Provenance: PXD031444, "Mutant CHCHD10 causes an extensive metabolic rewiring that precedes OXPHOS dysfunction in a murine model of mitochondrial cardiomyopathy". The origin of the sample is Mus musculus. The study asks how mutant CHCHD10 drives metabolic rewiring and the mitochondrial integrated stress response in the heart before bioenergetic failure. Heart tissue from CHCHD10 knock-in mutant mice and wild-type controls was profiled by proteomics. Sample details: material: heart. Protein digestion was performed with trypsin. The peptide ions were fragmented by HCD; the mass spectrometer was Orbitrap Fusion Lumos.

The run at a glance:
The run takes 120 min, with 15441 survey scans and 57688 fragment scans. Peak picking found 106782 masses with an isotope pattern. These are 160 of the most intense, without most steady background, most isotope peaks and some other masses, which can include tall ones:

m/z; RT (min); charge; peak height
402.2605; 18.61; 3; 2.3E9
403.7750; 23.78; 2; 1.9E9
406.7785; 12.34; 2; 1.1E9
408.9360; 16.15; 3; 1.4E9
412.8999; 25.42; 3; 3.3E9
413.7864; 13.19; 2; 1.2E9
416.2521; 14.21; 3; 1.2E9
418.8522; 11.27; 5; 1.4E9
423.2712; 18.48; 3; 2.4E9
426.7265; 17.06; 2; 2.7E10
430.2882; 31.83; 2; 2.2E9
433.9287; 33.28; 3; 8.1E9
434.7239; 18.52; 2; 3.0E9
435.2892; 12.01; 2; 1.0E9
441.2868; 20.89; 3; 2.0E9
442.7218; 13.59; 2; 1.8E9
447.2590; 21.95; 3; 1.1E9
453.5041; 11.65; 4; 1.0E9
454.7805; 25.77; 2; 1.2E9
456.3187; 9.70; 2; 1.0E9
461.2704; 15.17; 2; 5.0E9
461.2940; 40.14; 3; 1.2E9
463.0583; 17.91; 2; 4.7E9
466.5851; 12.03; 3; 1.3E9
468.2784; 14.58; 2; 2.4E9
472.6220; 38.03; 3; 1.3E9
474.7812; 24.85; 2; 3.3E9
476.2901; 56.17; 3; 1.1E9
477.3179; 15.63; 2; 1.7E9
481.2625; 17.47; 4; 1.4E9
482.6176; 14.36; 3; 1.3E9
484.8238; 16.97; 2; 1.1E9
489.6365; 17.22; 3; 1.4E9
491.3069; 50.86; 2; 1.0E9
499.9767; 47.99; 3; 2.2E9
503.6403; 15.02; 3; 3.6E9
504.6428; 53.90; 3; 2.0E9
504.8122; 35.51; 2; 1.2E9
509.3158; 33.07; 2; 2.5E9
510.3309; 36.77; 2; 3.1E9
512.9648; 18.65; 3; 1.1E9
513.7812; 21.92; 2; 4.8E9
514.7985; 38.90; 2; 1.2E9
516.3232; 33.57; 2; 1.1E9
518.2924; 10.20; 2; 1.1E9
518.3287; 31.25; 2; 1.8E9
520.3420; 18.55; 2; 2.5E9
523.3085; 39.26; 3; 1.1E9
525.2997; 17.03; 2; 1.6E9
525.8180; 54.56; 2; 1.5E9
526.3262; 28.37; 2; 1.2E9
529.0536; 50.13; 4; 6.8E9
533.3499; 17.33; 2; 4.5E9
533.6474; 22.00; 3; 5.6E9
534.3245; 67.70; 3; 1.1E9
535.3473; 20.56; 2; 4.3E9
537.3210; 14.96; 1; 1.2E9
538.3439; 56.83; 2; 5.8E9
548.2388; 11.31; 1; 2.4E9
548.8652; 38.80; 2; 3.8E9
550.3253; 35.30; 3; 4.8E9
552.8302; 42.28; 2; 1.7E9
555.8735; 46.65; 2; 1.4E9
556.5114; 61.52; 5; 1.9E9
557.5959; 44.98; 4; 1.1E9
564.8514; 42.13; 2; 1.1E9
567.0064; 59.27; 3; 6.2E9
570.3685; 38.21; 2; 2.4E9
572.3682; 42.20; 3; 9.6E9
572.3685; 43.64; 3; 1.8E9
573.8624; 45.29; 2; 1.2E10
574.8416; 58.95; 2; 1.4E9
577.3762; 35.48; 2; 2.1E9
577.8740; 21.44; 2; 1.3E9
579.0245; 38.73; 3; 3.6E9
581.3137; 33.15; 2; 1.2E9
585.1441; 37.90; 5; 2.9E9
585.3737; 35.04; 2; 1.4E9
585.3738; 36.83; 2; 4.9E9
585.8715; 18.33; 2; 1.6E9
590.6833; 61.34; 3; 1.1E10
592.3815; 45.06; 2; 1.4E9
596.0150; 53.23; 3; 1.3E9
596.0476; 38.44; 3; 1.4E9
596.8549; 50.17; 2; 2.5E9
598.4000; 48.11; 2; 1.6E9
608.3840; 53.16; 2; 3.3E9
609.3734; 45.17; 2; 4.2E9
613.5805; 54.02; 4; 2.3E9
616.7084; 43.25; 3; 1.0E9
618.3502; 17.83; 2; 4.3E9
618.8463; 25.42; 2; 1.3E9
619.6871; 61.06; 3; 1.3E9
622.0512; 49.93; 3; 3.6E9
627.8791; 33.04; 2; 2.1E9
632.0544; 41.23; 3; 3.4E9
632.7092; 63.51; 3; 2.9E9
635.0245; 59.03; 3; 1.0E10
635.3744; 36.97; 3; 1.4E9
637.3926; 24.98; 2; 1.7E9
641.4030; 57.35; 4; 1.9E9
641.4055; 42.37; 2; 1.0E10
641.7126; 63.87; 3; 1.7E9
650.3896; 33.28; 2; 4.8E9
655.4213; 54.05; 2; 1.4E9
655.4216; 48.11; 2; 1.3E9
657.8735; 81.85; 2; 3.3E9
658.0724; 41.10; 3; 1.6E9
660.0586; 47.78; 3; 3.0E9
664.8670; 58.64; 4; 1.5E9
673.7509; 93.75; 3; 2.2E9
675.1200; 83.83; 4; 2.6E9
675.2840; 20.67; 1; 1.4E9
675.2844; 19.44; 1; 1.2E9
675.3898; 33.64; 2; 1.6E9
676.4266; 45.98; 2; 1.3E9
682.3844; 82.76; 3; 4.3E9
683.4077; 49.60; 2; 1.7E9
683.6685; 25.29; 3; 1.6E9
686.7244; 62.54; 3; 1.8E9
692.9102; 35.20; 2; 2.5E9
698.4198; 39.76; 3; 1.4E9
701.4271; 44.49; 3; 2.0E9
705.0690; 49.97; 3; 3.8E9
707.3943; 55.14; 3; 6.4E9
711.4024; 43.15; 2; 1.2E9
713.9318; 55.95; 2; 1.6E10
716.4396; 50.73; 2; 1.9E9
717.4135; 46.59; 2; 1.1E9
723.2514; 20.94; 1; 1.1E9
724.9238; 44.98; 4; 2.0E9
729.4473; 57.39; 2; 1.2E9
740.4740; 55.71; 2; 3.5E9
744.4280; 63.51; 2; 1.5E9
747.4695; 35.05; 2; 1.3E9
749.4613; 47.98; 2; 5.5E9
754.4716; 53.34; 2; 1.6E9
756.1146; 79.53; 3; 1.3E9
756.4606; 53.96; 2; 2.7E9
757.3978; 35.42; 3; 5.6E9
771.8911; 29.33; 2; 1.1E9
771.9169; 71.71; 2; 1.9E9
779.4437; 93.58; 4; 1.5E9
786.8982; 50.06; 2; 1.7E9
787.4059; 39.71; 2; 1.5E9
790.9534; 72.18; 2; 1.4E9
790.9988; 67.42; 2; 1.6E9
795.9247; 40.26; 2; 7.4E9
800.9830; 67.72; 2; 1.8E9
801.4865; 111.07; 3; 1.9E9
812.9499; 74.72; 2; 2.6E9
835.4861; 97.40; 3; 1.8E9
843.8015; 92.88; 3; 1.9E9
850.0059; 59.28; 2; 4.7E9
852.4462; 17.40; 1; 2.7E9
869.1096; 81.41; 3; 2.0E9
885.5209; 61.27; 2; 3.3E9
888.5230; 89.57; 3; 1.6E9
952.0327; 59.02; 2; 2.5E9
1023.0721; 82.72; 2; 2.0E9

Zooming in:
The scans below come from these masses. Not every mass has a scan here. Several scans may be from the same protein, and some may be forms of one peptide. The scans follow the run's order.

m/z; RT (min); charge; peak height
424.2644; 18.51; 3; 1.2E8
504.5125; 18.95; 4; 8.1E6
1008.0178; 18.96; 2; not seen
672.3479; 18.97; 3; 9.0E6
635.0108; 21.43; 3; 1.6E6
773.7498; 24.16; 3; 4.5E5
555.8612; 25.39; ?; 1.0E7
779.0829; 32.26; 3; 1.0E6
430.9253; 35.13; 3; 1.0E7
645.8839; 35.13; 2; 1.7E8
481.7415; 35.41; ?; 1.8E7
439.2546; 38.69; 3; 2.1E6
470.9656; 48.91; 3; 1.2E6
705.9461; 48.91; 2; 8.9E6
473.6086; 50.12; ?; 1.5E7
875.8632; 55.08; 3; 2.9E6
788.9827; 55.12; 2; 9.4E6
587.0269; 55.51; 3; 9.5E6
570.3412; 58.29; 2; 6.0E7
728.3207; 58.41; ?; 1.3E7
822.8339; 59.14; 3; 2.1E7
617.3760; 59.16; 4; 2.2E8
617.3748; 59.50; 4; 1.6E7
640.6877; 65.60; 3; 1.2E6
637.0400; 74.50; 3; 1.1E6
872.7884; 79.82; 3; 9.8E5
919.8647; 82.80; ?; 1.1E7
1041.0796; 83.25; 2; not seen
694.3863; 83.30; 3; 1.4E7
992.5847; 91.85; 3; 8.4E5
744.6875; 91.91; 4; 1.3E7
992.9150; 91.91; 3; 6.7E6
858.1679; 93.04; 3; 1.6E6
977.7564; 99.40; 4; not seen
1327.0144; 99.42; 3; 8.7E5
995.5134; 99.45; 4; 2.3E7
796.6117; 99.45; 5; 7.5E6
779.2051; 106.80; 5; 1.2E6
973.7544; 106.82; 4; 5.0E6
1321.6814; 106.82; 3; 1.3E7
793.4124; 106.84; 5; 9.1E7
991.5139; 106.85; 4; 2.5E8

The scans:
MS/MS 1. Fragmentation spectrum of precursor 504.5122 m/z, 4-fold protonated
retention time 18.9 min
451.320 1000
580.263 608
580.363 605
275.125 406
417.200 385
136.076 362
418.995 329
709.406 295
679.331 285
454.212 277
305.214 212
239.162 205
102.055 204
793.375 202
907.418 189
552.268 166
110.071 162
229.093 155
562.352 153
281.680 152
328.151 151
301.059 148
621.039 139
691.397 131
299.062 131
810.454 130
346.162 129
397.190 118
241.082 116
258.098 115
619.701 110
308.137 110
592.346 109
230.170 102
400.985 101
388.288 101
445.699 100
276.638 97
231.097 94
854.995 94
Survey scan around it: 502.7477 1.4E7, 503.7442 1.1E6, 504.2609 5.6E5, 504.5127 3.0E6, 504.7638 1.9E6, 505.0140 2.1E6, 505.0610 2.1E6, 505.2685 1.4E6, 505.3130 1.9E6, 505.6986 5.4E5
Proposed sequence: HHAAYVNNLNATEEK[TMTpro]
How sure: firm, 99%
Fragment matches: 451.32 y1, 580.36 y2, 709.41 y3, 810.45 y4, 275.13 b2, 346.16 b3, 417.20 b4, 580.26 b5, 679.33 b6, 793.38 b7, 397.19 b7^2, 907.42 b8, 454.21 b8^2, 562.35 y2-18, 281.68 y2-18^2, 691.40 y3-18, 328.15 b3-18, 445.70 b8-17^2, 552.27 a5, 229.09 NN internal, 231.10 TE internal, 102.06 imm. E, 110.07 imm. H, 136.08 imm. Y, 305.21 intact tag

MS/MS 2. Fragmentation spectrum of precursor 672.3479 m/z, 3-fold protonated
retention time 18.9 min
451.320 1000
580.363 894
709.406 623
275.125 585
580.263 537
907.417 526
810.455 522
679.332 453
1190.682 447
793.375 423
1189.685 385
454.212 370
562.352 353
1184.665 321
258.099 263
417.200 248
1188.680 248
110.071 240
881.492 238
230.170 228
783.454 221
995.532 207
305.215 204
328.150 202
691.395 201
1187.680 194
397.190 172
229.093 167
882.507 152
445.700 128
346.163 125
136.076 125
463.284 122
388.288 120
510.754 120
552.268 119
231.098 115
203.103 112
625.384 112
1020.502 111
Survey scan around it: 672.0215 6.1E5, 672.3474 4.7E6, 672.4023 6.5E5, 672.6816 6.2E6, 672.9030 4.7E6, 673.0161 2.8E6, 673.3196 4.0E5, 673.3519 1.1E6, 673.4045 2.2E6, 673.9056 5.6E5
Same neutral mass as scan 1, at another charge and at about the same time. Shared peaks include scan 1's b7, b7^2, b8, b8^2, y1, y2, y3 and y4.
Proposed sequence: HHAAYVNNLNATEEK[TMTpro]
How sure: firm, 99%
Fragment matches: 451.32 y1, 580.36 y2, 709.41 y3, 810.46 y4, 881.49 y5, 995.53 y6, 275.13 b2, 346.16 b3, 417.20 b4, 580.26 b5, 679.33 b6, 793.38 b7, 397.19 b7^2, 907.42 b8, 454.21 b8^2, 1020.50 b9, 510.75 b9^2, 562.35 y2-18, 691.40 y3-18, 328.15 b3-18, 445.70 b8-17^2, 552.27 a5, 203.10 TE-28 internal, 229.09 NN internal, 231.10 TE internal, 110.07 imm. H, 136.08 imm. Y, 305.22 intact tag

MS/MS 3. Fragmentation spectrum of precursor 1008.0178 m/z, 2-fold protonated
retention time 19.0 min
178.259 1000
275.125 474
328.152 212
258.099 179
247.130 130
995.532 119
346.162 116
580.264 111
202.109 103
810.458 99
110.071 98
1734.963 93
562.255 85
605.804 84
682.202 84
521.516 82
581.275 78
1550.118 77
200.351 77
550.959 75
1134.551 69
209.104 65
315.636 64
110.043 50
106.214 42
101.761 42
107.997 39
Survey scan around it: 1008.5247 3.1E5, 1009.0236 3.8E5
Same neutral mass as scan 2, in a different charge state and at about the same time. Recurring here: that scan's b2, b3, b5, y4 and y6.
Proposed sequence: HHAAYVNNLNATEEK[TMTpro]
How sure: good, 90%
Fragment matches: 810.46 y4, 995.53 y6, 275.13 b2, 346.16 b3, 580.26 b5, 1134.55 b10, 328.15 b3-18, 562.26 b5-18, 247.13 a2, 209.10 HA internal, 110.07 imm. H

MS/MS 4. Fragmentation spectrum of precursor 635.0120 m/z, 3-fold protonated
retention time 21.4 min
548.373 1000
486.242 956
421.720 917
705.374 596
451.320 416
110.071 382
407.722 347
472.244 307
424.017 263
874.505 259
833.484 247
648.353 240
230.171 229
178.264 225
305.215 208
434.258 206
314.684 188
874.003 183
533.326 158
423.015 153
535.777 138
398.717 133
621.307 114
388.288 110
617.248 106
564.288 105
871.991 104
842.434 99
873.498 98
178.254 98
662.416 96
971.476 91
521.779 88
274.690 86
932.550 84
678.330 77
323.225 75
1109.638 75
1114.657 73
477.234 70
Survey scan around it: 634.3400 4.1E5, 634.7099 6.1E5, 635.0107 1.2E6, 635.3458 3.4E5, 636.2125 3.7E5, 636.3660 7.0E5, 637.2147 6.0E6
Proposed sequence: [TMTpro]-EVN[Deamidated]GHEVGNNPK[TMTpro]
How sure: firm, 99%
Fragment matches: 451.32 y1, 548.37 y2, 274.69 y2^2, 662.42 y3, 833.48 y5, 932.55 y6, 434.26 b1, 533.33 b2, 648.35 b3, 705.37 b4, 842.43 b5, 421.72 b5^2, 971.48 b6, 486.24 b6^2, 535.78 b7^2, 564.29 b8^2, 621.31 b9^2, 678.33 b10^2, 477.23 b6-18^2, 110.07 imm. H, 305.22 intact tag

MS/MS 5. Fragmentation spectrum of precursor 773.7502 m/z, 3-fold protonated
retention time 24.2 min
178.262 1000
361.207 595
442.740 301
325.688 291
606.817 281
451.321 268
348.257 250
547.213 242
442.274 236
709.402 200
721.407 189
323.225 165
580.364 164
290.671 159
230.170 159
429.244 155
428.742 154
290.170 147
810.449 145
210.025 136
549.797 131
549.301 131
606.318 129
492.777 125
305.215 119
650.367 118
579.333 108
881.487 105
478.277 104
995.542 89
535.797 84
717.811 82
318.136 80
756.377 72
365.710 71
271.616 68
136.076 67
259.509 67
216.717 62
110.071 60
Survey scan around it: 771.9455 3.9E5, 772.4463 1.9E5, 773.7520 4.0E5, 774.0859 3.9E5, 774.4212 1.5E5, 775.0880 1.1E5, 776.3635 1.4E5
Relative to scan 2, this peptide measures about 304.21 Da heavier. The peaks in common include that scan's y1, y2, y3, y4, y5 and y6. Shifted by that mass, divided by the ion's charge: that scan's b2 to 579.33, b3 to 650.37, b4 to 721.41, b7^2 to 549.30, b8^2 to 606.32.
Proposed sequence: [TMTpro]-HHAAYVNNLNATEEK[TMTpro]
How sure: firm, 99%
Fragment matches: 451.32 y1, 580.36 y2, 709.40 y3, 810.45 y4, 881.49 y5, 995.54 y6, 442.27 b1, 579.33 b2, 290.17 b2^2, 650.37 b3, 325.69 b3^2, 721.41 b4, 361.21 b4^2, 442.74 b5^2, 549.30 b7^2, 606.32 b8^2, 110.07 imm. H, 136.08 imm. Y, 305.22 intact tag

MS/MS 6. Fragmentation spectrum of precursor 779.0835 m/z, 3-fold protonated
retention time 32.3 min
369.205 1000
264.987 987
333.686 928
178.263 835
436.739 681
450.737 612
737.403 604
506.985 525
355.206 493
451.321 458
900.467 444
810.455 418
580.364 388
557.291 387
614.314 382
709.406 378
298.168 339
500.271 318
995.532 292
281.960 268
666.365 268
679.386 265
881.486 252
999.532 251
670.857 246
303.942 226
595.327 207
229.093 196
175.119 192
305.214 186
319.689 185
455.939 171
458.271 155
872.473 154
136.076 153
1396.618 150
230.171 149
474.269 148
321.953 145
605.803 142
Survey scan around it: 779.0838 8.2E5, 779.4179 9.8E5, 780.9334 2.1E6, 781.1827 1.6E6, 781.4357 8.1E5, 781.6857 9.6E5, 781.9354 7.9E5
Against scan 5, the neutral mass is about 16.00 Da heavier. Recurring here: that scan's y1, y2, y3, y4, y5 and y6. Moved by the same mass, divided by the ion's charge: scan 5's b1 to 458.27, b2 to 595.33, b2^2 to 298.17, b3 to 666.37, b3^2 to 333.69.
Proposed sequence: [TMTpro]-H[Oxidation]HAAYVNNLNATEEK[TMTpro]
How sure: good, 85%
Fragment matches: 451.32 y1, 580.36 y2, 709.41 y3, 355.21 y3^2, 810.46 y4, 881.49 y5, 995.53 y6, 458.27 b1, 595.33 b2, 298.17 b2^2, 666.37 b3, 333.69 b3^2, 737.40 b4, 369.21 b4^2, 900.47 b5, 450.74 b5^2, 999.53 b6, 500.27 b6^2, 557.29 b7^2, 614.31 b8^2, 670.86 b9^2, 605.80 b8-17^2, 872.47 a5, 229.09 NN internal, 136.08 imm. Y, 305.21 intact tag

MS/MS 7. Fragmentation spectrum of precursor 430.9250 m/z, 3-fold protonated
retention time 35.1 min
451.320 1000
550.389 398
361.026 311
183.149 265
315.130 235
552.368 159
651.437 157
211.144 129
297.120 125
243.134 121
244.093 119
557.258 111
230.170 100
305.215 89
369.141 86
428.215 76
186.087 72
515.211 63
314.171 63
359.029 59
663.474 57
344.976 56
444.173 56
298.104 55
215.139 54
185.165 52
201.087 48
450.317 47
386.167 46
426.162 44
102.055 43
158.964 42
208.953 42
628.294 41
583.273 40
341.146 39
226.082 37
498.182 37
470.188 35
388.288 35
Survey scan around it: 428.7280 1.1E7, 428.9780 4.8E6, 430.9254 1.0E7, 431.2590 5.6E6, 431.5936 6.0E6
Proposed sequence: IEANEALVK[TMTpro]
How sure: firm, 99%
Fragment matches: 451.32 y1, 550.39 y2, 663.47 y3, 243.13 b2, 314.17 b3, 428.22 b4, 557.26 b5, 628.29 b6, 215.14 a2, 186.09 AN internal, 201.09 EA internal, 226.08 NE-18 internal, 244.09 NE internal, 297.12 EAN-18 internal, 315.13 EAN internal, 386.17 ANEA internal, 444.17 EANE internal, 102.06 imm. E, 305.22 intact tag

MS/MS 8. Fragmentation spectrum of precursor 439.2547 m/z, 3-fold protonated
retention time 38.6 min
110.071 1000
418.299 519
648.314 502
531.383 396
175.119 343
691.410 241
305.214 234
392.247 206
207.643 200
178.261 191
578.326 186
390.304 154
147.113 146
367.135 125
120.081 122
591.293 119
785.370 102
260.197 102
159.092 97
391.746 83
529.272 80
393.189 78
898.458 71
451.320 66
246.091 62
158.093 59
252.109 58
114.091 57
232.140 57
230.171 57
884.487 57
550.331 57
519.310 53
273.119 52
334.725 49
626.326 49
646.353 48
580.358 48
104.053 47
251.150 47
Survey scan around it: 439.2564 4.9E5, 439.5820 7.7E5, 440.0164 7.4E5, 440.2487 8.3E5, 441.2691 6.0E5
Proposed sequence: [TMTpro]-ILHGGMIDR
How sure: firm, 99%
Fragment matches: 175.12 y1, 591.29 y5, 648.31 y6, 785.37 y7, 393.19 y7^2, 898.46 y8, 418.30 b1, 531.38 b2, 334.73 b3^2, 391.75 b5^2, 158.09 y1-17, 273.12 y2-17, 390.30 a1, 246.09 GGM internal, 251.15 LH internal, 252.11 HGG internal, 104.05 imm. M, 110.07 imm. H, 305.21 intact tag

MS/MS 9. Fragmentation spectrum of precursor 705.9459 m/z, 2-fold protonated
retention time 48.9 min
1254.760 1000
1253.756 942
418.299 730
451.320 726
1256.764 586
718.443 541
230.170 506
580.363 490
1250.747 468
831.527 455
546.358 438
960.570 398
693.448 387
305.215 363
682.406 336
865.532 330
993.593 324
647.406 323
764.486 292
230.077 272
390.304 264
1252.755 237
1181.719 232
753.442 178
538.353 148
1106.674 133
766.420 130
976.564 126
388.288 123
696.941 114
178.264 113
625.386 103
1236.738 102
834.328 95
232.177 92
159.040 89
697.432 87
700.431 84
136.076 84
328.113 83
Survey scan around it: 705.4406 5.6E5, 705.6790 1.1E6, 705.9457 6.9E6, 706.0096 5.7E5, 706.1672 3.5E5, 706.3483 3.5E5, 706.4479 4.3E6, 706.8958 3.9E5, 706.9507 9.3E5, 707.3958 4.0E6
Proposed sequence: [TMTpro]-LQTAIEK[TMTpro]
How sure: fair, 80%
Next best: [TMTpro]-LQTALEK[TMTpro] - speculative, 20%
Leucine and isoleucine cannot be told apart here.
Fragment matches (first sequence): 451.32 y1, 580.36 y2, 693.45 y3, 764.49 y4, 865.53 y5, 993.59 y6, 418.30 b1, 546.36 b2, 647.41 b3, 718.44 b4, 831.53 b5, 960.57 b6, 976.56 y6-17, 700.43 b4-18, 390.30 a1, 696.94 precursor-18^2, 697.43 precursor-17^2, 305.22 intact tag

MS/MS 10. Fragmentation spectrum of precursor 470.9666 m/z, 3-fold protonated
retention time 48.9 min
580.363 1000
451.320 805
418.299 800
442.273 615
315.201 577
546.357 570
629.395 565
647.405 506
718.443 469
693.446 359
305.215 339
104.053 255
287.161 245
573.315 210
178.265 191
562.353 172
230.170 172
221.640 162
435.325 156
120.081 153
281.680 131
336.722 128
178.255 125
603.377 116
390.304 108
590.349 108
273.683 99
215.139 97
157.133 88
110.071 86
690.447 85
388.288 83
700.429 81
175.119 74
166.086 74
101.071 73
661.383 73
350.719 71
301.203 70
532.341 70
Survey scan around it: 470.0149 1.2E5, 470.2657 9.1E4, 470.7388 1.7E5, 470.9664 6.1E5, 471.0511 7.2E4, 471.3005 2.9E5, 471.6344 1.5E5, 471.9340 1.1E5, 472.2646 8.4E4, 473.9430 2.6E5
Proposed sequence: [TMTpro]-LQTAIEK[TMTpro]
How sure: fair, 80%
Next best: [TMTpro]-LQTALEK[TMTpro] - speculative, 20%
Leucine and isoleucine cannot be told apart here.
Fragment matches (first sequence): 451.32 y1, 580.36 y2, 693.45 y3, 418.30 b1, 546.36 b2, 647.41 b3, 718.44 b4, 562.35 y2-18, 281.68 y2-18^2, 629.40 b3-18, 700.43 b4-18, 390.30 a1, 690.45 a4, 101.07 imm. Q, 305.22 intact tag

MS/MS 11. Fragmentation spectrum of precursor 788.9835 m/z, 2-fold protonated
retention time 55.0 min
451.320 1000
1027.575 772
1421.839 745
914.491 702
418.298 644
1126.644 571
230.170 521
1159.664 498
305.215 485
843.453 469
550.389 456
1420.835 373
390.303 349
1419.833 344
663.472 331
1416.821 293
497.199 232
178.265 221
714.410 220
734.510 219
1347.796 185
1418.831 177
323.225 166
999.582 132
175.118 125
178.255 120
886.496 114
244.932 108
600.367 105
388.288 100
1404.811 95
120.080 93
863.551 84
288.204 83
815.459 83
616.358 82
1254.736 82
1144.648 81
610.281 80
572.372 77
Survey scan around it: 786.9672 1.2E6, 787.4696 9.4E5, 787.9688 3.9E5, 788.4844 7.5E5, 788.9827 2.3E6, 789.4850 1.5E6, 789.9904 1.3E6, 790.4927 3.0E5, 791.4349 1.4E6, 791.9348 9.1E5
Compared with scan 7, this peptide measures about 286.20 Da heavier. The peaks in common include scan 7's y1, y2 and y3. Moved by the same mass: scan 7's b3 to 600.37, b4 to 714.41, b5 to 843.45, b6 to 914.49.
Proposed sequence: [TMTpro]-IE[Dehydrated]ANEALVK[TMTpro]
How sure: good, 90%
Fragment matches: 451.32 y1, 550.39 y2, 663.47 y3, 734.51 y4, 863.55 y5, 1159.66 y8, 418.30 b1, 600.37 b3, 714.41 b4, 843.45 b5, 914.49 b6, 1027.58 b7, 1126.64 b8, 390.30 a1, 572.37 a3, 815.46 a5, 886.50 a6, 999.58 a7, 305.22 intact tag

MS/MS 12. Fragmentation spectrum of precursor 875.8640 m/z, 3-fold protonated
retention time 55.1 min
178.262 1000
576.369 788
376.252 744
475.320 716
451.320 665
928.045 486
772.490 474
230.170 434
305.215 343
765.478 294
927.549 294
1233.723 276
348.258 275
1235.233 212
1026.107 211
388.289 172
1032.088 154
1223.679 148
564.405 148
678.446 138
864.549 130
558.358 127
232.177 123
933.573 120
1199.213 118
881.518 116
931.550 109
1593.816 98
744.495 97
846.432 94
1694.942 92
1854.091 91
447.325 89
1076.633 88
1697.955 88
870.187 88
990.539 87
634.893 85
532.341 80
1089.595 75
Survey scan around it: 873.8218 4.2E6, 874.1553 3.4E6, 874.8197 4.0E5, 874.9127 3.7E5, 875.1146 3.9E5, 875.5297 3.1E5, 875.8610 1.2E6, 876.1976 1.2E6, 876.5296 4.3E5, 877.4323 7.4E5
Proposed sequence: [TMTpro]-AVTPVPTK[TMTpro]TEEVSNLK[TMTpro]
How sure: firm, 99%
Fragment matches: 451.32 y1, 564.41 y2, 678.45 y3, 765.48 y4, 864.55 y5, 1223.68 y8, 1854.09 y11, 927.55 y11^2, 376.25 b1, 475.32 b2, 576.37 b3, 772.49 b5, 881.52 b11^2, 558.36 b3-18, 348.26 a1, 447.33 a2, 744.50 a5, 870.19 precursor-17^3, 990.54 PTK[TMTpro]TEE internal, 305.22 intact tag, 928.05 y11^2+i

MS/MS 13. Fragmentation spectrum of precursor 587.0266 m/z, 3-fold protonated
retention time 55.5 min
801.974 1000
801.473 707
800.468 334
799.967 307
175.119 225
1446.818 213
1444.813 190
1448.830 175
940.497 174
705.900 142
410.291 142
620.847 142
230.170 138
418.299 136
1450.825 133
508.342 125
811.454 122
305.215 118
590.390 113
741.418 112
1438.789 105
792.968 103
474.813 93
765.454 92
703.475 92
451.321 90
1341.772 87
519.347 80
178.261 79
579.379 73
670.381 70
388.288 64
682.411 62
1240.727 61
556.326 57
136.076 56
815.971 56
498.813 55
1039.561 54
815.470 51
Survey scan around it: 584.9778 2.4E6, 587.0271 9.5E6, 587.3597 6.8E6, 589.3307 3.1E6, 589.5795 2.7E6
Proposed sequence: [TMTpro]-LTYEEVLK[TMTpro]R
How sure: firm, 99%
Fragment matches: 175.12 y1, 410.29 y4^2, 474.81 y5^2, 1240.73 y7, 1341.77 y8, 418.30 b1, 519.35 b2, 682.41 b3, 811.45 b4, 940.50 b5, 1039.56 b6, 590.39 y2-17, 703.48 y3-17, 136.08 imm. Y, 305.22 intact tag

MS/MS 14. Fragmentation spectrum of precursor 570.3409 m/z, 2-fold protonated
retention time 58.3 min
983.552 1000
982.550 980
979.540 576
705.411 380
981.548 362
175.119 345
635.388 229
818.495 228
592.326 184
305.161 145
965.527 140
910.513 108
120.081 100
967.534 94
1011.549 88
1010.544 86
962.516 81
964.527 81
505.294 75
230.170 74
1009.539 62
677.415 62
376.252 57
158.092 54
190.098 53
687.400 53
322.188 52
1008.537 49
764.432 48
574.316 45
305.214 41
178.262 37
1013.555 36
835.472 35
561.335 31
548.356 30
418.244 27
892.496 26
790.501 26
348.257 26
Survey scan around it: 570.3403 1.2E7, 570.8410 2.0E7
Proposed sequence: [TMTpro]-AESLIFR
How sure: firm, 99%
Fragment matches: 175.12 y1, 322.19 y2, 548.36 y4, 635.39 y5, 764.43 y6, 376.25 b1, 505.29 b2, 592.33 b3, 705.41 b4, 818.50 b5, 158.09 y1-17, 305.16 y2-17, 418.24 y3-17, 574.32 b3-18, 687.40 b4-18, 348.26 a1, 677.42 a4, 790.50 a5, 561.34 precursor-18^2, 120.08 imm. F, 305.21 intact tag

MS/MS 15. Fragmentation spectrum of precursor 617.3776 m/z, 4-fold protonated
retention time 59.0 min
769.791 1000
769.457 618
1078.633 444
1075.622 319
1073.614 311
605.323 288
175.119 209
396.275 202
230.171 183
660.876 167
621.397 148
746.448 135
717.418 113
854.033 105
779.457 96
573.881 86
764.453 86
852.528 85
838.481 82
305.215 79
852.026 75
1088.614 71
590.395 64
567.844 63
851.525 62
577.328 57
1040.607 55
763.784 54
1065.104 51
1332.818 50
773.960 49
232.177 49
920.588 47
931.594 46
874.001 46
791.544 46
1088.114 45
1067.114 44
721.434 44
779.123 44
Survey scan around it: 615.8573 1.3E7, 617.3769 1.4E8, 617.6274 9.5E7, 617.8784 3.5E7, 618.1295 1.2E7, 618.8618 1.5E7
Proposed sequence: [TMTpro]-GGGEPK[TMTpro]GELLEAIK[TMTpro]R
How sure: firm, 99%
Fragment matches: 175.12 y1, 791.54 y4, 396.28 y4^2, 920.59 y5, 573.88 y7^2, 1332.82 y9, 931.59 y11^2, 621.40 y11^3, 605.32 b4, 567.84 b6^2, 660.88 b8^2, 717.42 b9^2, 773.96 b10^2, 838.48 b11^2, 874.00 b12^2, 590.40 y2-17, 577.33 a4, 305.22 intact tag

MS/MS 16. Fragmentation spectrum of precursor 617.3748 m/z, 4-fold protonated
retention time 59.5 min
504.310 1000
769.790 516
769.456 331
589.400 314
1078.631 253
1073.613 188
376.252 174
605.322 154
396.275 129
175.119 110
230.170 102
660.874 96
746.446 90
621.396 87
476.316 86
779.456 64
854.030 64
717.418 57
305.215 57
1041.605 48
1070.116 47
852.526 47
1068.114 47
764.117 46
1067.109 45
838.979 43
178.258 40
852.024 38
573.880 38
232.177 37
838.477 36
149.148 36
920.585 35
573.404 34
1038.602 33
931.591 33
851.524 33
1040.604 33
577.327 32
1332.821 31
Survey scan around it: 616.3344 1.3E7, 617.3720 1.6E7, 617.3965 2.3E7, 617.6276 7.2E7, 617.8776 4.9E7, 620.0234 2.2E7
The same precursor as scan 15. The peaks in common include that scan's b11^2, y1, y4^2, y5, y7^2, y9, y11^2 and y11^3.
Proposed sequence: [TMTpro]-GGGEPK[TMTpro]GELLEAIK[TMTpro]R
How sure: good, 90%
Fragment matches: 175.12 y1, 396.28 y4^2, 920.59 y5, 573.88 y7^2, 1332.82 y9, 931.59 y11^2, 621.40 y11^3, 605.32 b4, 660.87 b8^2, 717.42 b9^2, 838.48 b11^2, 577.33 a4, 305.22 intact tag, 838.98 b11^2+i

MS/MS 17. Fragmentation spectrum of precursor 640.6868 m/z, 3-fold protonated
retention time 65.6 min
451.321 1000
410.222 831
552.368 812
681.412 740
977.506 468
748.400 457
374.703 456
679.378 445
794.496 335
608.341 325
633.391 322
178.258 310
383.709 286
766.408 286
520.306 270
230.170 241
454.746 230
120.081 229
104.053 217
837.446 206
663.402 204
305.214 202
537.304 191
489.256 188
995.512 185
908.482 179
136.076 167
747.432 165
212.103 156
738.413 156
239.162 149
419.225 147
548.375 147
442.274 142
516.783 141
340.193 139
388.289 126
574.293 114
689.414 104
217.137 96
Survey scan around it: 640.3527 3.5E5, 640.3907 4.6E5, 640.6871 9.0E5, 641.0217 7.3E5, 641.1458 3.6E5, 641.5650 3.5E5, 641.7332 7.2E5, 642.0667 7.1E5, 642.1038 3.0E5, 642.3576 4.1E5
Proposed sequence: [TMTpro]-TMAASAASMIETK[TMTpro]
How sure: firm, 99%
Fragment matches: 451.32 y1, 552.37 y2, 681.41 y3, 794.50 y4, 537.30 b2, 608.34 b3, 679.38 b4, 766.41 b5, 837.45 b6, 908.48 b7, 995.51 b8, 663.40 y3-18, 748.40 b5-18, 977.51 b8-18, 738.41 a5, 104.05 imm. M, 305.21 intact tag

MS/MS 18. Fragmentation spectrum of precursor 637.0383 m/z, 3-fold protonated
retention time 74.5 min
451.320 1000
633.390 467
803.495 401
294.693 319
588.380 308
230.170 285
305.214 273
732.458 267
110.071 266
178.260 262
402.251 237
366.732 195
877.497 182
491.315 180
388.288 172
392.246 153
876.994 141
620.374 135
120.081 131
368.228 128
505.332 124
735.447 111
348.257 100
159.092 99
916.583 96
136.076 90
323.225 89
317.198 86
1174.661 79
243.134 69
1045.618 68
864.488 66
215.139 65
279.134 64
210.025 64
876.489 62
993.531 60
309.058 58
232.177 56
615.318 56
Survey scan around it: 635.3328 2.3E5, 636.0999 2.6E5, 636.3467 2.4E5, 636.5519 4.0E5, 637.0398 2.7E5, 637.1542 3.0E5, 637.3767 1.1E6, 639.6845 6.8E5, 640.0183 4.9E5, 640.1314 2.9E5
Proposed sequence: [TMTpro]-SLQVALEEFHK[TMTpro]
How sure: firm, 99%
Fragment matches: 451.32 y1, 588.38 y2, 294.69 y2^2, 735.45 y3, 368.23 y3^2, 864.49 y4, 993.53 y5, 392.25 b1, 505.33 b2, 633.39 b3, 732.46 b4, 803.50 b5, 916.58 b6, 1045.62 b7, 1174.66 b8, 215.14 LE-28 internal, 243.13 LE internal, 110.07 imm. H, 120.08 imm. F, 305.21 intact tag

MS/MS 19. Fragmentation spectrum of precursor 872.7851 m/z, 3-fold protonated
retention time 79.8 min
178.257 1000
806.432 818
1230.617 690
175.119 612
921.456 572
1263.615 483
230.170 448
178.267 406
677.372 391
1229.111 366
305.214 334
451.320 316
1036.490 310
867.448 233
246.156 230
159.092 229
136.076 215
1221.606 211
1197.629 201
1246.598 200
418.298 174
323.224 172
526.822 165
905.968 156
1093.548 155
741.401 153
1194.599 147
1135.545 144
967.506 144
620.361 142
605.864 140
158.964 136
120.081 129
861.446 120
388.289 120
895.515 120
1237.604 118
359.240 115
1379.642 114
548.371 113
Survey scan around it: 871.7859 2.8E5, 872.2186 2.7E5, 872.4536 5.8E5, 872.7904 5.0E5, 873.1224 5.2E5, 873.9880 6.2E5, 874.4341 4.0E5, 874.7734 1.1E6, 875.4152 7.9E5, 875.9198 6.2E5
Proposed sequence: [TMTpro]-SK[TMTpro]NNWDQVDDFNWLAR
How sure: firm, 99%
Fragment matches: 175.12 y1, 246.16 y2, 359.24 y3, 806.43 y6, 921.46 y7, 1036.49 y8, 1135.55 y9, 1263.62 y10, 526.82 b4^2, 677.37 b6^2, 741.40 b7^2, 905.97 b10^2, 1221.61 b15^2, 1246.60 y10-17, 120.08 imm. F, 159.09 imm. W, 305.21 intact tag

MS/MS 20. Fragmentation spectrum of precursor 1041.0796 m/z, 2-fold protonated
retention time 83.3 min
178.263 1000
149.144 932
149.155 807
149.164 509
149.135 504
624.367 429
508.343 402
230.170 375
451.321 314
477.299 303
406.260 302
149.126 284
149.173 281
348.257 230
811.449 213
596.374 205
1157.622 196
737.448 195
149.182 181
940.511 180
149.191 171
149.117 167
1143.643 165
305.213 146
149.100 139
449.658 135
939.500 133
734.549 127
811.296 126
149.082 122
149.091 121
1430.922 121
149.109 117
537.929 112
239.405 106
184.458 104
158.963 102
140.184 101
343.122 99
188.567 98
Proposed sequence: [TMTpro]-TAFISDFAITSDGK[TMTpro]
How sure: firm, 99%
Fragment matches: 451.32 y1, 508.34 y2, 811.45 y5, 406.26 b1, 477.30 b2, 624.37 b3, 737.45 b4, 939.50 b6, 1157.62 b8, 596.37 a3, 305.21 intact tag

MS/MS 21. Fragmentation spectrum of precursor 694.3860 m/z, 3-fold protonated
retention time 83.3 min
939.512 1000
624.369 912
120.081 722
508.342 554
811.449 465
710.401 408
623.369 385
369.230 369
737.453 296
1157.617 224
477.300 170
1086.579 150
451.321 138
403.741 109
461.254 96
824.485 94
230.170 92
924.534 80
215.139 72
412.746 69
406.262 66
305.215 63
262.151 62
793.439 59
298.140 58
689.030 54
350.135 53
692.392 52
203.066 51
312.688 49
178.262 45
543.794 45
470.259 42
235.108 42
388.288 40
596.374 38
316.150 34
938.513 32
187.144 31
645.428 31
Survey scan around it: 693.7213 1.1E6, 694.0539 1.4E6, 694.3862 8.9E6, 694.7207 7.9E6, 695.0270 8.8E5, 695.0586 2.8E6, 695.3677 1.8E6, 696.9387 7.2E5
Same neutral mass as scan 20, in a different charge state and at about the same time. Recurring here: that scan's b2, b3, b4, b6, b8, y1, y2 and y5.
Proposed sequence: [TMTpro]-TAFISDFAITSDGK[TMTpro]
How sure: firm, 99%
Fragment matches: 451.32 y1, 508.34 y2, 623.37 y3, 710.40 y4, 811.45 y5, 924.53 y6, 406.26 b1, 477.30 b2, 624.37 b3, 737.45 b4, 824.49 b5, 939.51 b6, 1086.58 b7, 1157.62 b8, 692.39 y4-18, 793.44 y5-18, 596.37 a3, 187.14 IT-28 internal, 203.07 SD internal, 215.14 IT internal, 298.14 ISD-18 internal, 316.15 ISD internal, 350.14 SDF internal, 120.08 imm. F, 305.22 intact tag

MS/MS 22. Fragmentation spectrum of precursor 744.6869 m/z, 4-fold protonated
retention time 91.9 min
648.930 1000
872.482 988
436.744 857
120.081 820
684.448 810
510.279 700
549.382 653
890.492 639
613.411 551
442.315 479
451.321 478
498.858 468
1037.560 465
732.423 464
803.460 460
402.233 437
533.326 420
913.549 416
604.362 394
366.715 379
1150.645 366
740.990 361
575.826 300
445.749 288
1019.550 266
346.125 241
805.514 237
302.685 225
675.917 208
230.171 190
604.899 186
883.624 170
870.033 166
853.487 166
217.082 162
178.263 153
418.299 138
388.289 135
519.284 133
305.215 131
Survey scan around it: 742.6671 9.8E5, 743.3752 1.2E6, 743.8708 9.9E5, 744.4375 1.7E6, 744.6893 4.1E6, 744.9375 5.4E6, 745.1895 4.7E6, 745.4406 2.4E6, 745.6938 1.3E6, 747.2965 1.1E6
Proposed sequence: [TMTpro]-LDAQASFLSEELAAQTIK[TMTpro]K[TMTpro]
How sure: firm, 99%
Fragment matches: 451.32 y1, 883.62 y2, 442.32 y2^2, 498.86 y3^2, 549.38 y4^2, 613.41 y5^2, 648.93 y6^2, 684.45 y7^2, 740.99 y8^2, 805.51 y9^2, 870.03 y10^2, 913.55 y11^2, 853.49 y18^3, 418.30 b1, 533.33 b2, 604.36 b3, 732.42 b4, 803.46 b5, 890.49 b6, 1037.56 b7, 1150.65 b8, 604.90 y5-17^2, 872.48 b6-18, 1019.55 b7-18, 217.08 SE internal, 346.13 SEE internal, 120.08 imm. F, 305.22 intact tag

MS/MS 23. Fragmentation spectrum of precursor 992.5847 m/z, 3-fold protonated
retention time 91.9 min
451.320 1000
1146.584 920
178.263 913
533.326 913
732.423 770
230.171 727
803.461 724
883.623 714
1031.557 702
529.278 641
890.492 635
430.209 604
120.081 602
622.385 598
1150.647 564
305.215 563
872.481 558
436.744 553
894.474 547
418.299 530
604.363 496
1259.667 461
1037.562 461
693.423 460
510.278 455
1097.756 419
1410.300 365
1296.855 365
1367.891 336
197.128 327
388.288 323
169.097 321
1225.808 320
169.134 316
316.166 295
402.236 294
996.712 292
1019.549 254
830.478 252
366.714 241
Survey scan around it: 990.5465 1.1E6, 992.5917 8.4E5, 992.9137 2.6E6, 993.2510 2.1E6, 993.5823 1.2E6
The same neutral mass as scan 22, at another charge and at about the same time. The peaks in common include scan 22's b3, b4, b5, b6, b7, b8, y1 and y2.
Proposed sequence: [TMTpro]-LDAQASFLSEELAAQTIK[TMTpro]K[TMTpro]
How sure: firm, 99%
Fragment matches: 451.32 y1, 883.62 y2, 996.71 y3, 1097.76 y4, 1225.81 y5, 1296.86 y6, 1367.89 y7, 418.30 b1, 533.33 b2, 604.36 b3, 732.42 b4, 803.46 b5, 890.49 b6, 1037.56 b7, 1150.65 b8, 872.48 b6-18, 1019.55 b7-18, 120.08 imm. F, 305.22 intact tag

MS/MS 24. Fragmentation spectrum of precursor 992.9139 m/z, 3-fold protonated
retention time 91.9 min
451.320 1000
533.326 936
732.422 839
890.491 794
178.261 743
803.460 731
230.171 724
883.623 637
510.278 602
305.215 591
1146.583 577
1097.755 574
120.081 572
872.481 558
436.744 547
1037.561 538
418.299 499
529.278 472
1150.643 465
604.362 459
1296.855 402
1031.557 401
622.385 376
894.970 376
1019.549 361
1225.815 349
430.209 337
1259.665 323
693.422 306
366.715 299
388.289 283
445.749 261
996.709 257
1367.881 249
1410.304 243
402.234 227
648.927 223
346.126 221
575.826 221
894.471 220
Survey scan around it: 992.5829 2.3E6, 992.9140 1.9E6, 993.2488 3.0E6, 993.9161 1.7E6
Proposed sequence: [TMTpro]-LDAQASFLSEELAAQTIK[TMTpro]K[TMTpro] via the M+1 peak
How sure: firm, 99%
Fragment matches: 451.32 y1, 883.62 y2, 996.71 y3, 1097.76 y4, 1225.82 y5, 1296.86 y6, 648.93 y6^2, 1367.88 y7, 418.30 b1, 533.33 b2, 604.36 b3, 732.42 b4, 803.46 b5, 890.49 b6, 1037.56 b7, 1150.64 b8, 872.48 b6-18, 1019.55 b7-18, 346.13 SEE internal, 120.08 imm. F, 305.22 intact tag

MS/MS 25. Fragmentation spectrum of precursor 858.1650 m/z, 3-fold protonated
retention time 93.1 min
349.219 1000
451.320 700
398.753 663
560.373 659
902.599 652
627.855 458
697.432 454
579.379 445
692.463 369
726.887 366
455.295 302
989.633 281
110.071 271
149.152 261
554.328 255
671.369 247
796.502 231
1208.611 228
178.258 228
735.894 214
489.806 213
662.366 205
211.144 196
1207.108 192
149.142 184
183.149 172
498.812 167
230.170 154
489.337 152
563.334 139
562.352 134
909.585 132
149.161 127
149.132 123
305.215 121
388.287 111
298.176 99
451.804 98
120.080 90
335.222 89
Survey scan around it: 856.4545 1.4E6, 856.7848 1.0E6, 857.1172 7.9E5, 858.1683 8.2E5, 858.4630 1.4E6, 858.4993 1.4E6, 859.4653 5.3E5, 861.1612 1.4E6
Proposed sequence: [TMTpro]-ALAHVLSEESELSPLLQK[TMTpro]
How sure: firm, 99%
Fragment matches: 451.32 y1, 579.38 y2, 692.46 y3, 902.60 y5, 451.80 y5^2, 989.63 y6, 489.34 b2, 560.37 b3, 697.43 b4, 349.22 b4^2, 796.50 b5, 398.75 b5^2, 909.59 b6, 455.30 b6^2, 498.81 b7^2, 563.33 b8^2, 627.86 b9^2, 671.37 b10^2, 735.89 b11^2, 562.35 y2-17, 489.81 b7-18^2, 554.33 b8-18^2, 662.37 b10-18^2, 726.89 b11-18^2, 183.15 PL-28 internal, 211.14 PL internal, 298.18 LSP internal, 110.07 imm. H, 305.22 intact tag

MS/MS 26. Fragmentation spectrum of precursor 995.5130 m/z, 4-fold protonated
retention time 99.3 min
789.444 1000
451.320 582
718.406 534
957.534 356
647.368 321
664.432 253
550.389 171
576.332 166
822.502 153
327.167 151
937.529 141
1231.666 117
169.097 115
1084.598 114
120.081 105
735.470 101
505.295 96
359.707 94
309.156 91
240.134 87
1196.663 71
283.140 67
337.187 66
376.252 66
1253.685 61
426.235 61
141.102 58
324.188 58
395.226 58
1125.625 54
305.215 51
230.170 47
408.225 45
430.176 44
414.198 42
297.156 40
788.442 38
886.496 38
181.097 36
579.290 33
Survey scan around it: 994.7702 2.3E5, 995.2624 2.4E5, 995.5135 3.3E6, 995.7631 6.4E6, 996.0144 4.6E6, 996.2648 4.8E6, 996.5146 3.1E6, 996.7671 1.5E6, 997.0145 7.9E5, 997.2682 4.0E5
Proposed sequence: [TMTpro]-AEAAAAPAPAAGP[Oxidation]GQMSFTFASPTQVFFDSANVK[TMTpro]
How sure: tentative, 60%
Next best: [TMTpro]-AEAAAAPAPAAGPGQM[Oxidation]SFTFASPTQVFFDSANVK[TMTpro] - speculative, 35%
The peaks do not settle the modification site.
Fragment matches (first sequence): 451.32 y1, 550.39 y2, 664.43 y3, 735.47 y4, 822.50 y5, 937.53 y6, 1084.60 y7, 1231.67 y8, 376.25 b1, 505.30 b2, 576.33 b3, 647.37 b4, 718.41 b5, 789.44 b6, 886.50 b7, 957.53 b8, 1125.63 b10, 1196.66 b11, 1253.69 b12, 141.10 AP-28 internal, 169.10 AP internal, 240.13 AAP internal, 297.16 PAAG internal, 309.16 PTQ-18 internal, 327.17 PTQ internal, 337.19 APAP internal, 408.23 PAPAA internal, 414.20 SPTQ internal, 426.24 PTQV internal, 430.18 P[Oxidation]GQM internal, 120.08 imm. F, 305.22 intact tag

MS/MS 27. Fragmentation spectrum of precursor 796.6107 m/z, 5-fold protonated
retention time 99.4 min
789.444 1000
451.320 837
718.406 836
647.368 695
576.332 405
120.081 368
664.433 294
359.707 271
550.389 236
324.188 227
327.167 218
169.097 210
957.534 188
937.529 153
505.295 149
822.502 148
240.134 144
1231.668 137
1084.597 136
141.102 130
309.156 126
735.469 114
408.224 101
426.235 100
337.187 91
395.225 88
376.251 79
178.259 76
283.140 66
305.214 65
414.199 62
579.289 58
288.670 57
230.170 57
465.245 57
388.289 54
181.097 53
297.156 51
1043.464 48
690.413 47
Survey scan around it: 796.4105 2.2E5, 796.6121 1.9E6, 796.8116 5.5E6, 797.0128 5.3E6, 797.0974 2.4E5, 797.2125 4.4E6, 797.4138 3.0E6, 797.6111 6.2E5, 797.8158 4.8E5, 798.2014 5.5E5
Proposed sequence: [TMTpro]-AEAAAAPAPAAGP[Oxidation]GQMSFTFASPTQVFFDSANVK[TMTpro]
How sure: tentative, 50%
Next best: [TMTpro]-AEAAAAPAPAAGPGQM[Oxidation]SFTFASPTQVFFDSANVK[TMTpro] - speculative, 30%
The peaks do not settle the modification site.
Fragment matches (first sequence): 451.32 y1, 550.39 y2, 664.43 y3, 735.47 y4, 822.50 y5, 937.53 y6, 1084.60 y7, 1231.67 y8, 376.25 b1, 505.30 b2, 576.33 b3, 647.37 b4, 718.41 b5, 789.44 b6, 957.53 b8, 690.41 a5, 141.10 AP-28 internal, 169.10 AP internal, 240.13 AAP internal, 297.16 PAAG internal, 309.16 PTQ-18 internal, 327.17 PTQ internal, 337.19 APAP internal, 408.22 PAPAA internal, 414.20 SPTQ internal, 426.24 PTQV internal, 465.25 PAPAAG internal, 120.08 imm. F, 305.21 intact tag

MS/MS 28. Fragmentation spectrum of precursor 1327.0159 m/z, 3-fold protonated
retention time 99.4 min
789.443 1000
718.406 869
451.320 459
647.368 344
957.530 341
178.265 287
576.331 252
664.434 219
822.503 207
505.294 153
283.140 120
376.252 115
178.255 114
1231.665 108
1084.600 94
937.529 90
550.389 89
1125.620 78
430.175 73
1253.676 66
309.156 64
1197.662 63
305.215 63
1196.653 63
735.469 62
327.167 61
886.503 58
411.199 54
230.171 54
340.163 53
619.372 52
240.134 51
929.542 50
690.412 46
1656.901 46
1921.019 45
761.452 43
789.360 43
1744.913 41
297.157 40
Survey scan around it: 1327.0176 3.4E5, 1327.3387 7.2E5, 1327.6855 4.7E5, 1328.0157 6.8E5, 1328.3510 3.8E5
Proposed sequence: [TMTpro]-AEAAAAPAPAAGP[Oxidation]GQMSFTFASPTQVFFDSANVK[TMTpro]
How sure: tentative, 60%
Next best: [TMTpro]-AEAAAAPAPAAGPGQM[Oxidation]SFTFASPTQVFFDSANVK[TMTpro] - tentative, 40%
The peaks do not settle the modification site.
Fragment matches (first sequence): 451.32 y1, 550.39 y2, 664.43 y3, 735.47 y4, 822.50 y5, 937.53 y6, 1084.60 y7, 1231.67 y8, 1656.90 y12, 376.25 b1, 505.29 b2, 576.33 b3, 647.37 b4, 718.41 b5, 789.44 b6, 886.50 b7, 957.53 b8, 1125.62 b10, 1196.65 b11, 1253.68 b12, 619.37 a4, 690.41 a5, 761.45 a6, 929.54 a8, 240.13 AAP internal, 297.16 PAAG internal, 309.16 PTQ-18 internal, 327.17 PTQ internal, 430.18 P[Oxidation]GQM internal, 305.22 intact tag, 1197.66 b11+i

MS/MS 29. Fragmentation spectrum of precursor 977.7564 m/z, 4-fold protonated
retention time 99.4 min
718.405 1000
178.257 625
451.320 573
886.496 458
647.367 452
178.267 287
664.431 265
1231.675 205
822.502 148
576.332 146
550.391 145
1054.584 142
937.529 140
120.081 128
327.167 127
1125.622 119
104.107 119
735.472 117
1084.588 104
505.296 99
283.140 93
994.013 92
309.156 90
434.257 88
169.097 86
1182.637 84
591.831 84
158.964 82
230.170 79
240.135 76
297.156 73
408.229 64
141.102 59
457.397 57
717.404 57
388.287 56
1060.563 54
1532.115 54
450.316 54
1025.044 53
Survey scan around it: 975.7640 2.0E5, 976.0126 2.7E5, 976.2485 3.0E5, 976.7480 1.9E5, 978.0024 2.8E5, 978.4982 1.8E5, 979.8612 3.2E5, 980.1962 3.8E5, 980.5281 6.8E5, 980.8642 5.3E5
Proposed sequence: [TMTpro]-EAAAAPAPAAGP[Oxidation]GQMSFTFASPTQVFFDSANVK[TMTpro]
How sure: tentative, 60%
Next best: [TMTpro]-EAAAAPAPAAGPGQM[Oxidation]SFTFASPTQVFFDSANVK[TMTpro] - speculative, 35%
The peaks do not settle the modification site.
Fragment matches (first sequence): 451.32 y1, 550.39 y2, 664.43 y3, 735.47 y4, 822.50 y5, 937.53 y6, 1084.59 y7, 1231.68 y8, 434.26 b1, 505.30 b2, 576.33 b3, 647.37 b4, 718.41 b5, 886.50 b7, 1054.58 b9, 1125.62 b10, 1182.64 b11, 141.10 AP-28 internal, 169.10 AP internal, 240.14 AAP internal, 297.16 PAAG internal, 309.16 PTQ-18 internal, 327.17 PTQ internal, 120.08 imm. F

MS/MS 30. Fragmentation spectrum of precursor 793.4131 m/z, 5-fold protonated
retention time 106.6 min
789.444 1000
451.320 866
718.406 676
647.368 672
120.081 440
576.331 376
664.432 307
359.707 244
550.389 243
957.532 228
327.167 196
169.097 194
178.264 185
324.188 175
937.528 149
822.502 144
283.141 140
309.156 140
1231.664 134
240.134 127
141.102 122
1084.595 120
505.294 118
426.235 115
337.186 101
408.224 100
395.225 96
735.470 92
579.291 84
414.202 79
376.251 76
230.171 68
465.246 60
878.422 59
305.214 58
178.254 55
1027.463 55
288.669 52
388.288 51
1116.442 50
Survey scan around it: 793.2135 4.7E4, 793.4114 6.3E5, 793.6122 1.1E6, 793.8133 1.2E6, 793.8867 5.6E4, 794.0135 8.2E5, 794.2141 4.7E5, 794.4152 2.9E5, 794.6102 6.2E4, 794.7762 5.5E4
Proposed sequence: [TMTpro]-AEAAAAPAPAAGPGQMSFTFASPTQVFFDSANVK[TMTpro]
How sure: good, 90%
Fragment matches: 451.32 y1, 550.39 y2, 664.43 y3, 735.47 y4, 822.50 y5, 937.53 y6, 1084.60 y7, 1231.66 y8, 376.25 b1, 505.29 b2, 576.33 b3, 647.37 b4, 718.41 b5, 789.44 b6, 957.53 b8, 141.10 AP-28 internal, 169.10 AP internal, 240.13 AAP internal, 283.14 PGQ internal, 309.16 PTQ-18 internal, 327.17 PTQ internal, 337.19 APAP internal, 408.22 PAPAA internal, 426.24 PTQV internal, 465.25 PAPAAG internal, 120.08 imm. F, 305.21 intact tag

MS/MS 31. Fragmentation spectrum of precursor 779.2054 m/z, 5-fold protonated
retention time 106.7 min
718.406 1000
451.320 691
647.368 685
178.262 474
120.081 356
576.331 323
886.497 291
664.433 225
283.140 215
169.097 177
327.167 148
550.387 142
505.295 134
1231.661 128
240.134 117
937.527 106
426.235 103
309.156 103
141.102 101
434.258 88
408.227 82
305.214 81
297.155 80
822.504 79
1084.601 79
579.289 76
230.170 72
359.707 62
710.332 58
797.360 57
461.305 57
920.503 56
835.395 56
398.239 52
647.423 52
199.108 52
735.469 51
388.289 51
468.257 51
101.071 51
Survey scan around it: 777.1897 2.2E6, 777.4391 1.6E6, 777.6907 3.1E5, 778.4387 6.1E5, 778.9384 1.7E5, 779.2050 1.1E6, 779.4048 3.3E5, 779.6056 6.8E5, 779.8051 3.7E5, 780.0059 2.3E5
Compared with scan 30, this peptide measures about 71.04 Da lighter. Shared peaks include that scan's y1, y2, y3, y4, y5, y6, y7 and y8. Moved by the same mass: that scan's b2 to 434.26 (b1 here), b3 to 505.30 (b2 here), b4 to 576.33 (b3 here), b5 to 647.37 (b4 here), b6 to 718.41 (b5 here).
Proposed sequence: [TMTpro]-EAAAAPAPAAGPGQMSFTFASPTQVFFDSANVK[TMTpro]
How sure: good, 90%
Fragment matches: 451.32 y1, 550.39 y2, 664.43 y3, 735.47 y4, 822.50 y5, 937.53 y6, 1084.60 y7, 1231.66 y8, 434.26 b1, 505.30 b2, 576.33 b3, 647.37 b4, 718.41 b5, 886.50 b7, 920.50 y6-17, 141.10 AP-28 internal, 169.10 AP internal, 199.11 PT internal, 240.13 AAP internal, 283.14 PGQ internal, 297.16 PAAG internal, 309.16 PTQ-18 internal, 327.17 PTQ internal, 408.23 PAPAA internal, 426.24 PTQV internal, 101.07 imm. Q, 120.08 imm. F, 305.21 intact tag

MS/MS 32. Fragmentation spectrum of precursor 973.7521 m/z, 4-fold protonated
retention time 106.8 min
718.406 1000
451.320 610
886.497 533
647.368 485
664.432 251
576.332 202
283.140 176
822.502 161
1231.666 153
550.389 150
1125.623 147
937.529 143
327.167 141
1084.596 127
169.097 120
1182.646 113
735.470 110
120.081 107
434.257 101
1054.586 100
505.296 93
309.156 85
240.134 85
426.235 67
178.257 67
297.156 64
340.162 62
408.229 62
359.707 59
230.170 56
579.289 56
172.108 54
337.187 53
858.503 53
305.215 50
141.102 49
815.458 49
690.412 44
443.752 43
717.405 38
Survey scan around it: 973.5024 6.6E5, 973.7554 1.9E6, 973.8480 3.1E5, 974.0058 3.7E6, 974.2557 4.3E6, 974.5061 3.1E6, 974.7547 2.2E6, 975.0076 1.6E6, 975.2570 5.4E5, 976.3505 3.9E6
The same neutral mass as scan 31, at another charge and at about the same time. Shared peaks include scan 31's y1, y2, y3, y4, y5, y6, y7 and y8.
Proposed sequence: [TMTpro]-EAAAAPAPAAGPGQMSFTFASPTQVFFDSANVK[TMTpro]
How sure: firm, 99%
Fragment matches: 451.32 y1, 550.39 y2, 664.43 y3, 735.47 y4, 822.50 y5, 937.53 y6, 1084.60 y7, 1231.67 y8, 434.26 b1, 505.30 b2, 576.33 b3, 647.37 b4, 718.41 b5, 815.46 b6, 886.50 b7, 1054.59 b9, 1125.62 b10, 1182.65 b11, 690.41 a5, 858.50 a7, 141.10 AP-28 internal, 169.10 AP internal, 240.13 AAP internal, 283.14 PGQ internal, 297.16 PAAG internal, 309.16 PTQ-18 internal, 327.17 PTQ internal, 337.19 APAP internal, 340.16 GPGQ internal, 426.24 PTQV internal, 120.08 imm. F, 305.22 intact tag

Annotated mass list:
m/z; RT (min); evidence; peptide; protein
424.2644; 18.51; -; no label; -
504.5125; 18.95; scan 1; HHAAYVNNLNATEEK[TMTpro]; Sod2
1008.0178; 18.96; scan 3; HHAAYVNNLNATEEK[TMTpro]; Sod2
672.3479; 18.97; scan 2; HHAAYVNNLNATEEK[TMTpro]; Sod2
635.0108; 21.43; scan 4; [TMTpro]-EVN[Deamidated]GHEVGNNPK[TMTpro]; Pals2
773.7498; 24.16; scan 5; [TMTpro]-HHAAYVNNLNATEEK[TMTpro]; Sod2
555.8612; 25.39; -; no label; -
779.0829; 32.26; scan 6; [TMTpro]-H[Oxidation]HAAYVNNLNATEEK[TMTpro]; Sod2
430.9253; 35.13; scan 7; IEANEALVK[TMTpro]; Atp5f1d
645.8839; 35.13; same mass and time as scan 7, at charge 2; IEANEALVK[TMTpro]; Atp5f1d
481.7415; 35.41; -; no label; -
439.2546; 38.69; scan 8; [TMTpro]-ILHGGMIDR; Pals2
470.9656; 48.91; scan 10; [TMTpro]-LQTAIEK[TMTpro] (I or L uncertain); Pals2 (or a close relative)
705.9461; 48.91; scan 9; [TMTpro]-LQTAIEK[TMTpro] (I or L uncertain); Pals2 (or a close relative)
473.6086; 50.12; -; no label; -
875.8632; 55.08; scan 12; [TMTpro]-AVTPVPTK[TMTpro]TEEVSNLK[TMTpro]; Larp1
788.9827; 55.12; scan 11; [TMTpro]-IE[Dehydrated]ANEALVK[TMTpro]; Atp5f1d
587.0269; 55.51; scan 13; [TMTpro]-LTYEEVLK[TMTpro]R; Itih1
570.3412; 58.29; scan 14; [TMTpro]-AESLIFR; Mtap
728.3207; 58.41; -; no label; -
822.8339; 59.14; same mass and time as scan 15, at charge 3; [TMTpro]-GGGEPK[TMTpro]GELLEAIK[TMTpro]R; Sod2
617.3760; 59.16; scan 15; [TMTpro]-GGGEPK[TMTpro]GELLEAIK[TMTpro]R; Sod2
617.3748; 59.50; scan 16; [TMTpro]-GGGEPK[TMTpro]GELLEAIK[TMTpro]R; Sod2
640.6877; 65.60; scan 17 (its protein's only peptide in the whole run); [TMTpro]-TMAASAASMIETK[TMTpro]; Anks1a (rests on one peptide)
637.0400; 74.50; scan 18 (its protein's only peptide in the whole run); [TMTpro]-SLQVALEEFHK[TMTpro]; Rarres2 (rests on one peptide)
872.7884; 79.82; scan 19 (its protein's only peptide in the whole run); [TMTpro]-SK[TMTpro]NNWDQVDDFNWLAR; Tbcc (rests on one peptide)
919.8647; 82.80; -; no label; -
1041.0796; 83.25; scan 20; [TMTpro]-TAFISDFAITSDGK[TMTpro]; Itih1
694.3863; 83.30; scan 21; [TMTpro]-TAFISDFAITSDGK[TMTpro]; Itih1
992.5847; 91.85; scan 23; [TMTpro]-LDAQASFLSEELAAQTIK[TMTpro]K[TMTpro]; Itih1
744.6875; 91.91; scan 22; [TMTpro]-LDAQASFLSEELAAQTIK[TMTpro]K[TMTpro]; Itih1
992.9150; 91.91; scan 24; [TMTpro]-LDAQASFLSEELAAQTIK[TMTpro]K[TMTpro] via the M+1 peak; Itih1
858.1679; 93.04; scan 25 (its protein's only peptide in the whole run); [TMTpro]-ALAHVLSEESELSPLLQK[TMTpro]; Scfd2 (rests on one peptide)
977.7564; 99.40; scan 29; [TMTpro]-EAAAAPAPAAGP[Oxidation]GQMSFTFASPTQVFFDSANVK[TMTpro] (site uncertain); Atp5f1d
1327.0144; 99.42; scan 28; [TMTpro]-AEAAAAPAPAAGP[Oxidation]GQMSFTFASPTQVFFDSANVK[TMTpro] (site uncertain); Atp5f1d
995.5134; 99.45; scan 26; [TMTpro]-AEAAAAPAPAAGP[Oxidation]GQMSFTFASPTQVFFDSANVK[TMTpro] (site uncertain); Atp5f1d
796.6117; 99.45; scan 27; [TMTpro]-AEAAAAPAPAAGP[Oxidation]GQMSFTFASPTQVFFDSANVK[TMTpro] (uncertain); Atp5f1d, if the peptide is right
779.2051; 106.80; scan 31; [TMTpro]-EAAAAPAPAAGPGQMSFTFASPTQVFFDSANVK[TMTpro]; Atp5f1d
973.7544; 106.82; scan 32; [TMTpro]-EAAAAPAPAAGPGQMSFTFASPTQVFFDSANVK[TMTpro]; Atp5f1d
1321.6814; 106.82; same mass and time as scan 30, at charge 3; [TMTpro]-AEAAAAPAPAAGPGQMSFTFASPTQVFFDSANVK[TMTpro]; Atp5f1d
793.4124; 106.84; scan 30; [TMTpro]-AEAAAAPAPAAGPGQMSFTFASPTQVFFDSANVK[TMTpro]; Atp5f1d
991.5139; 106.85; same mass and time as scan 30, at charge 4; [TMTpro]-AEAAAAPAPAAGPGQMSFTFASPTQVFFDSANVK[TMTpro]; Atp5f1d

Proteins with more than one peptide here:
- Scans 1, 2, 3, 5, 6, 15 and 16: 2 peptides of Superoxide dismutase [Mn], mitochondrial (Sod2, P09671). These scans cover residues 54-68 and 109-123 of its 222 residues.
- Scans 4, 8, 9 and 10: 3 peptides of Protein PALS2 (Pals2, Q9JLB0). These scans cover residues 156-164, 176-187 and 533-539 of its 553 residues. 1 of the peptides could also come from a close relative.
- Scans 7, 11, 26, 28, 29, 30, 31 and 32: 3 peptides of ATP synthase F(1) complex subunit delta, mitochondrial (Atp5f1d, Q9D3D9). These scans cover residues 23-56 and 157-165 of its 168 residues. Scan 27 may belong here too.
- Scans 13, 20, 21, 22, 23 and 24: 3 peptides of Inter-alpha-trypsin inhibitor heavy chain H1 (Itih1, Q61702). These scans cover residues 91-104, 159-167 and 202-220 of its 907 residues.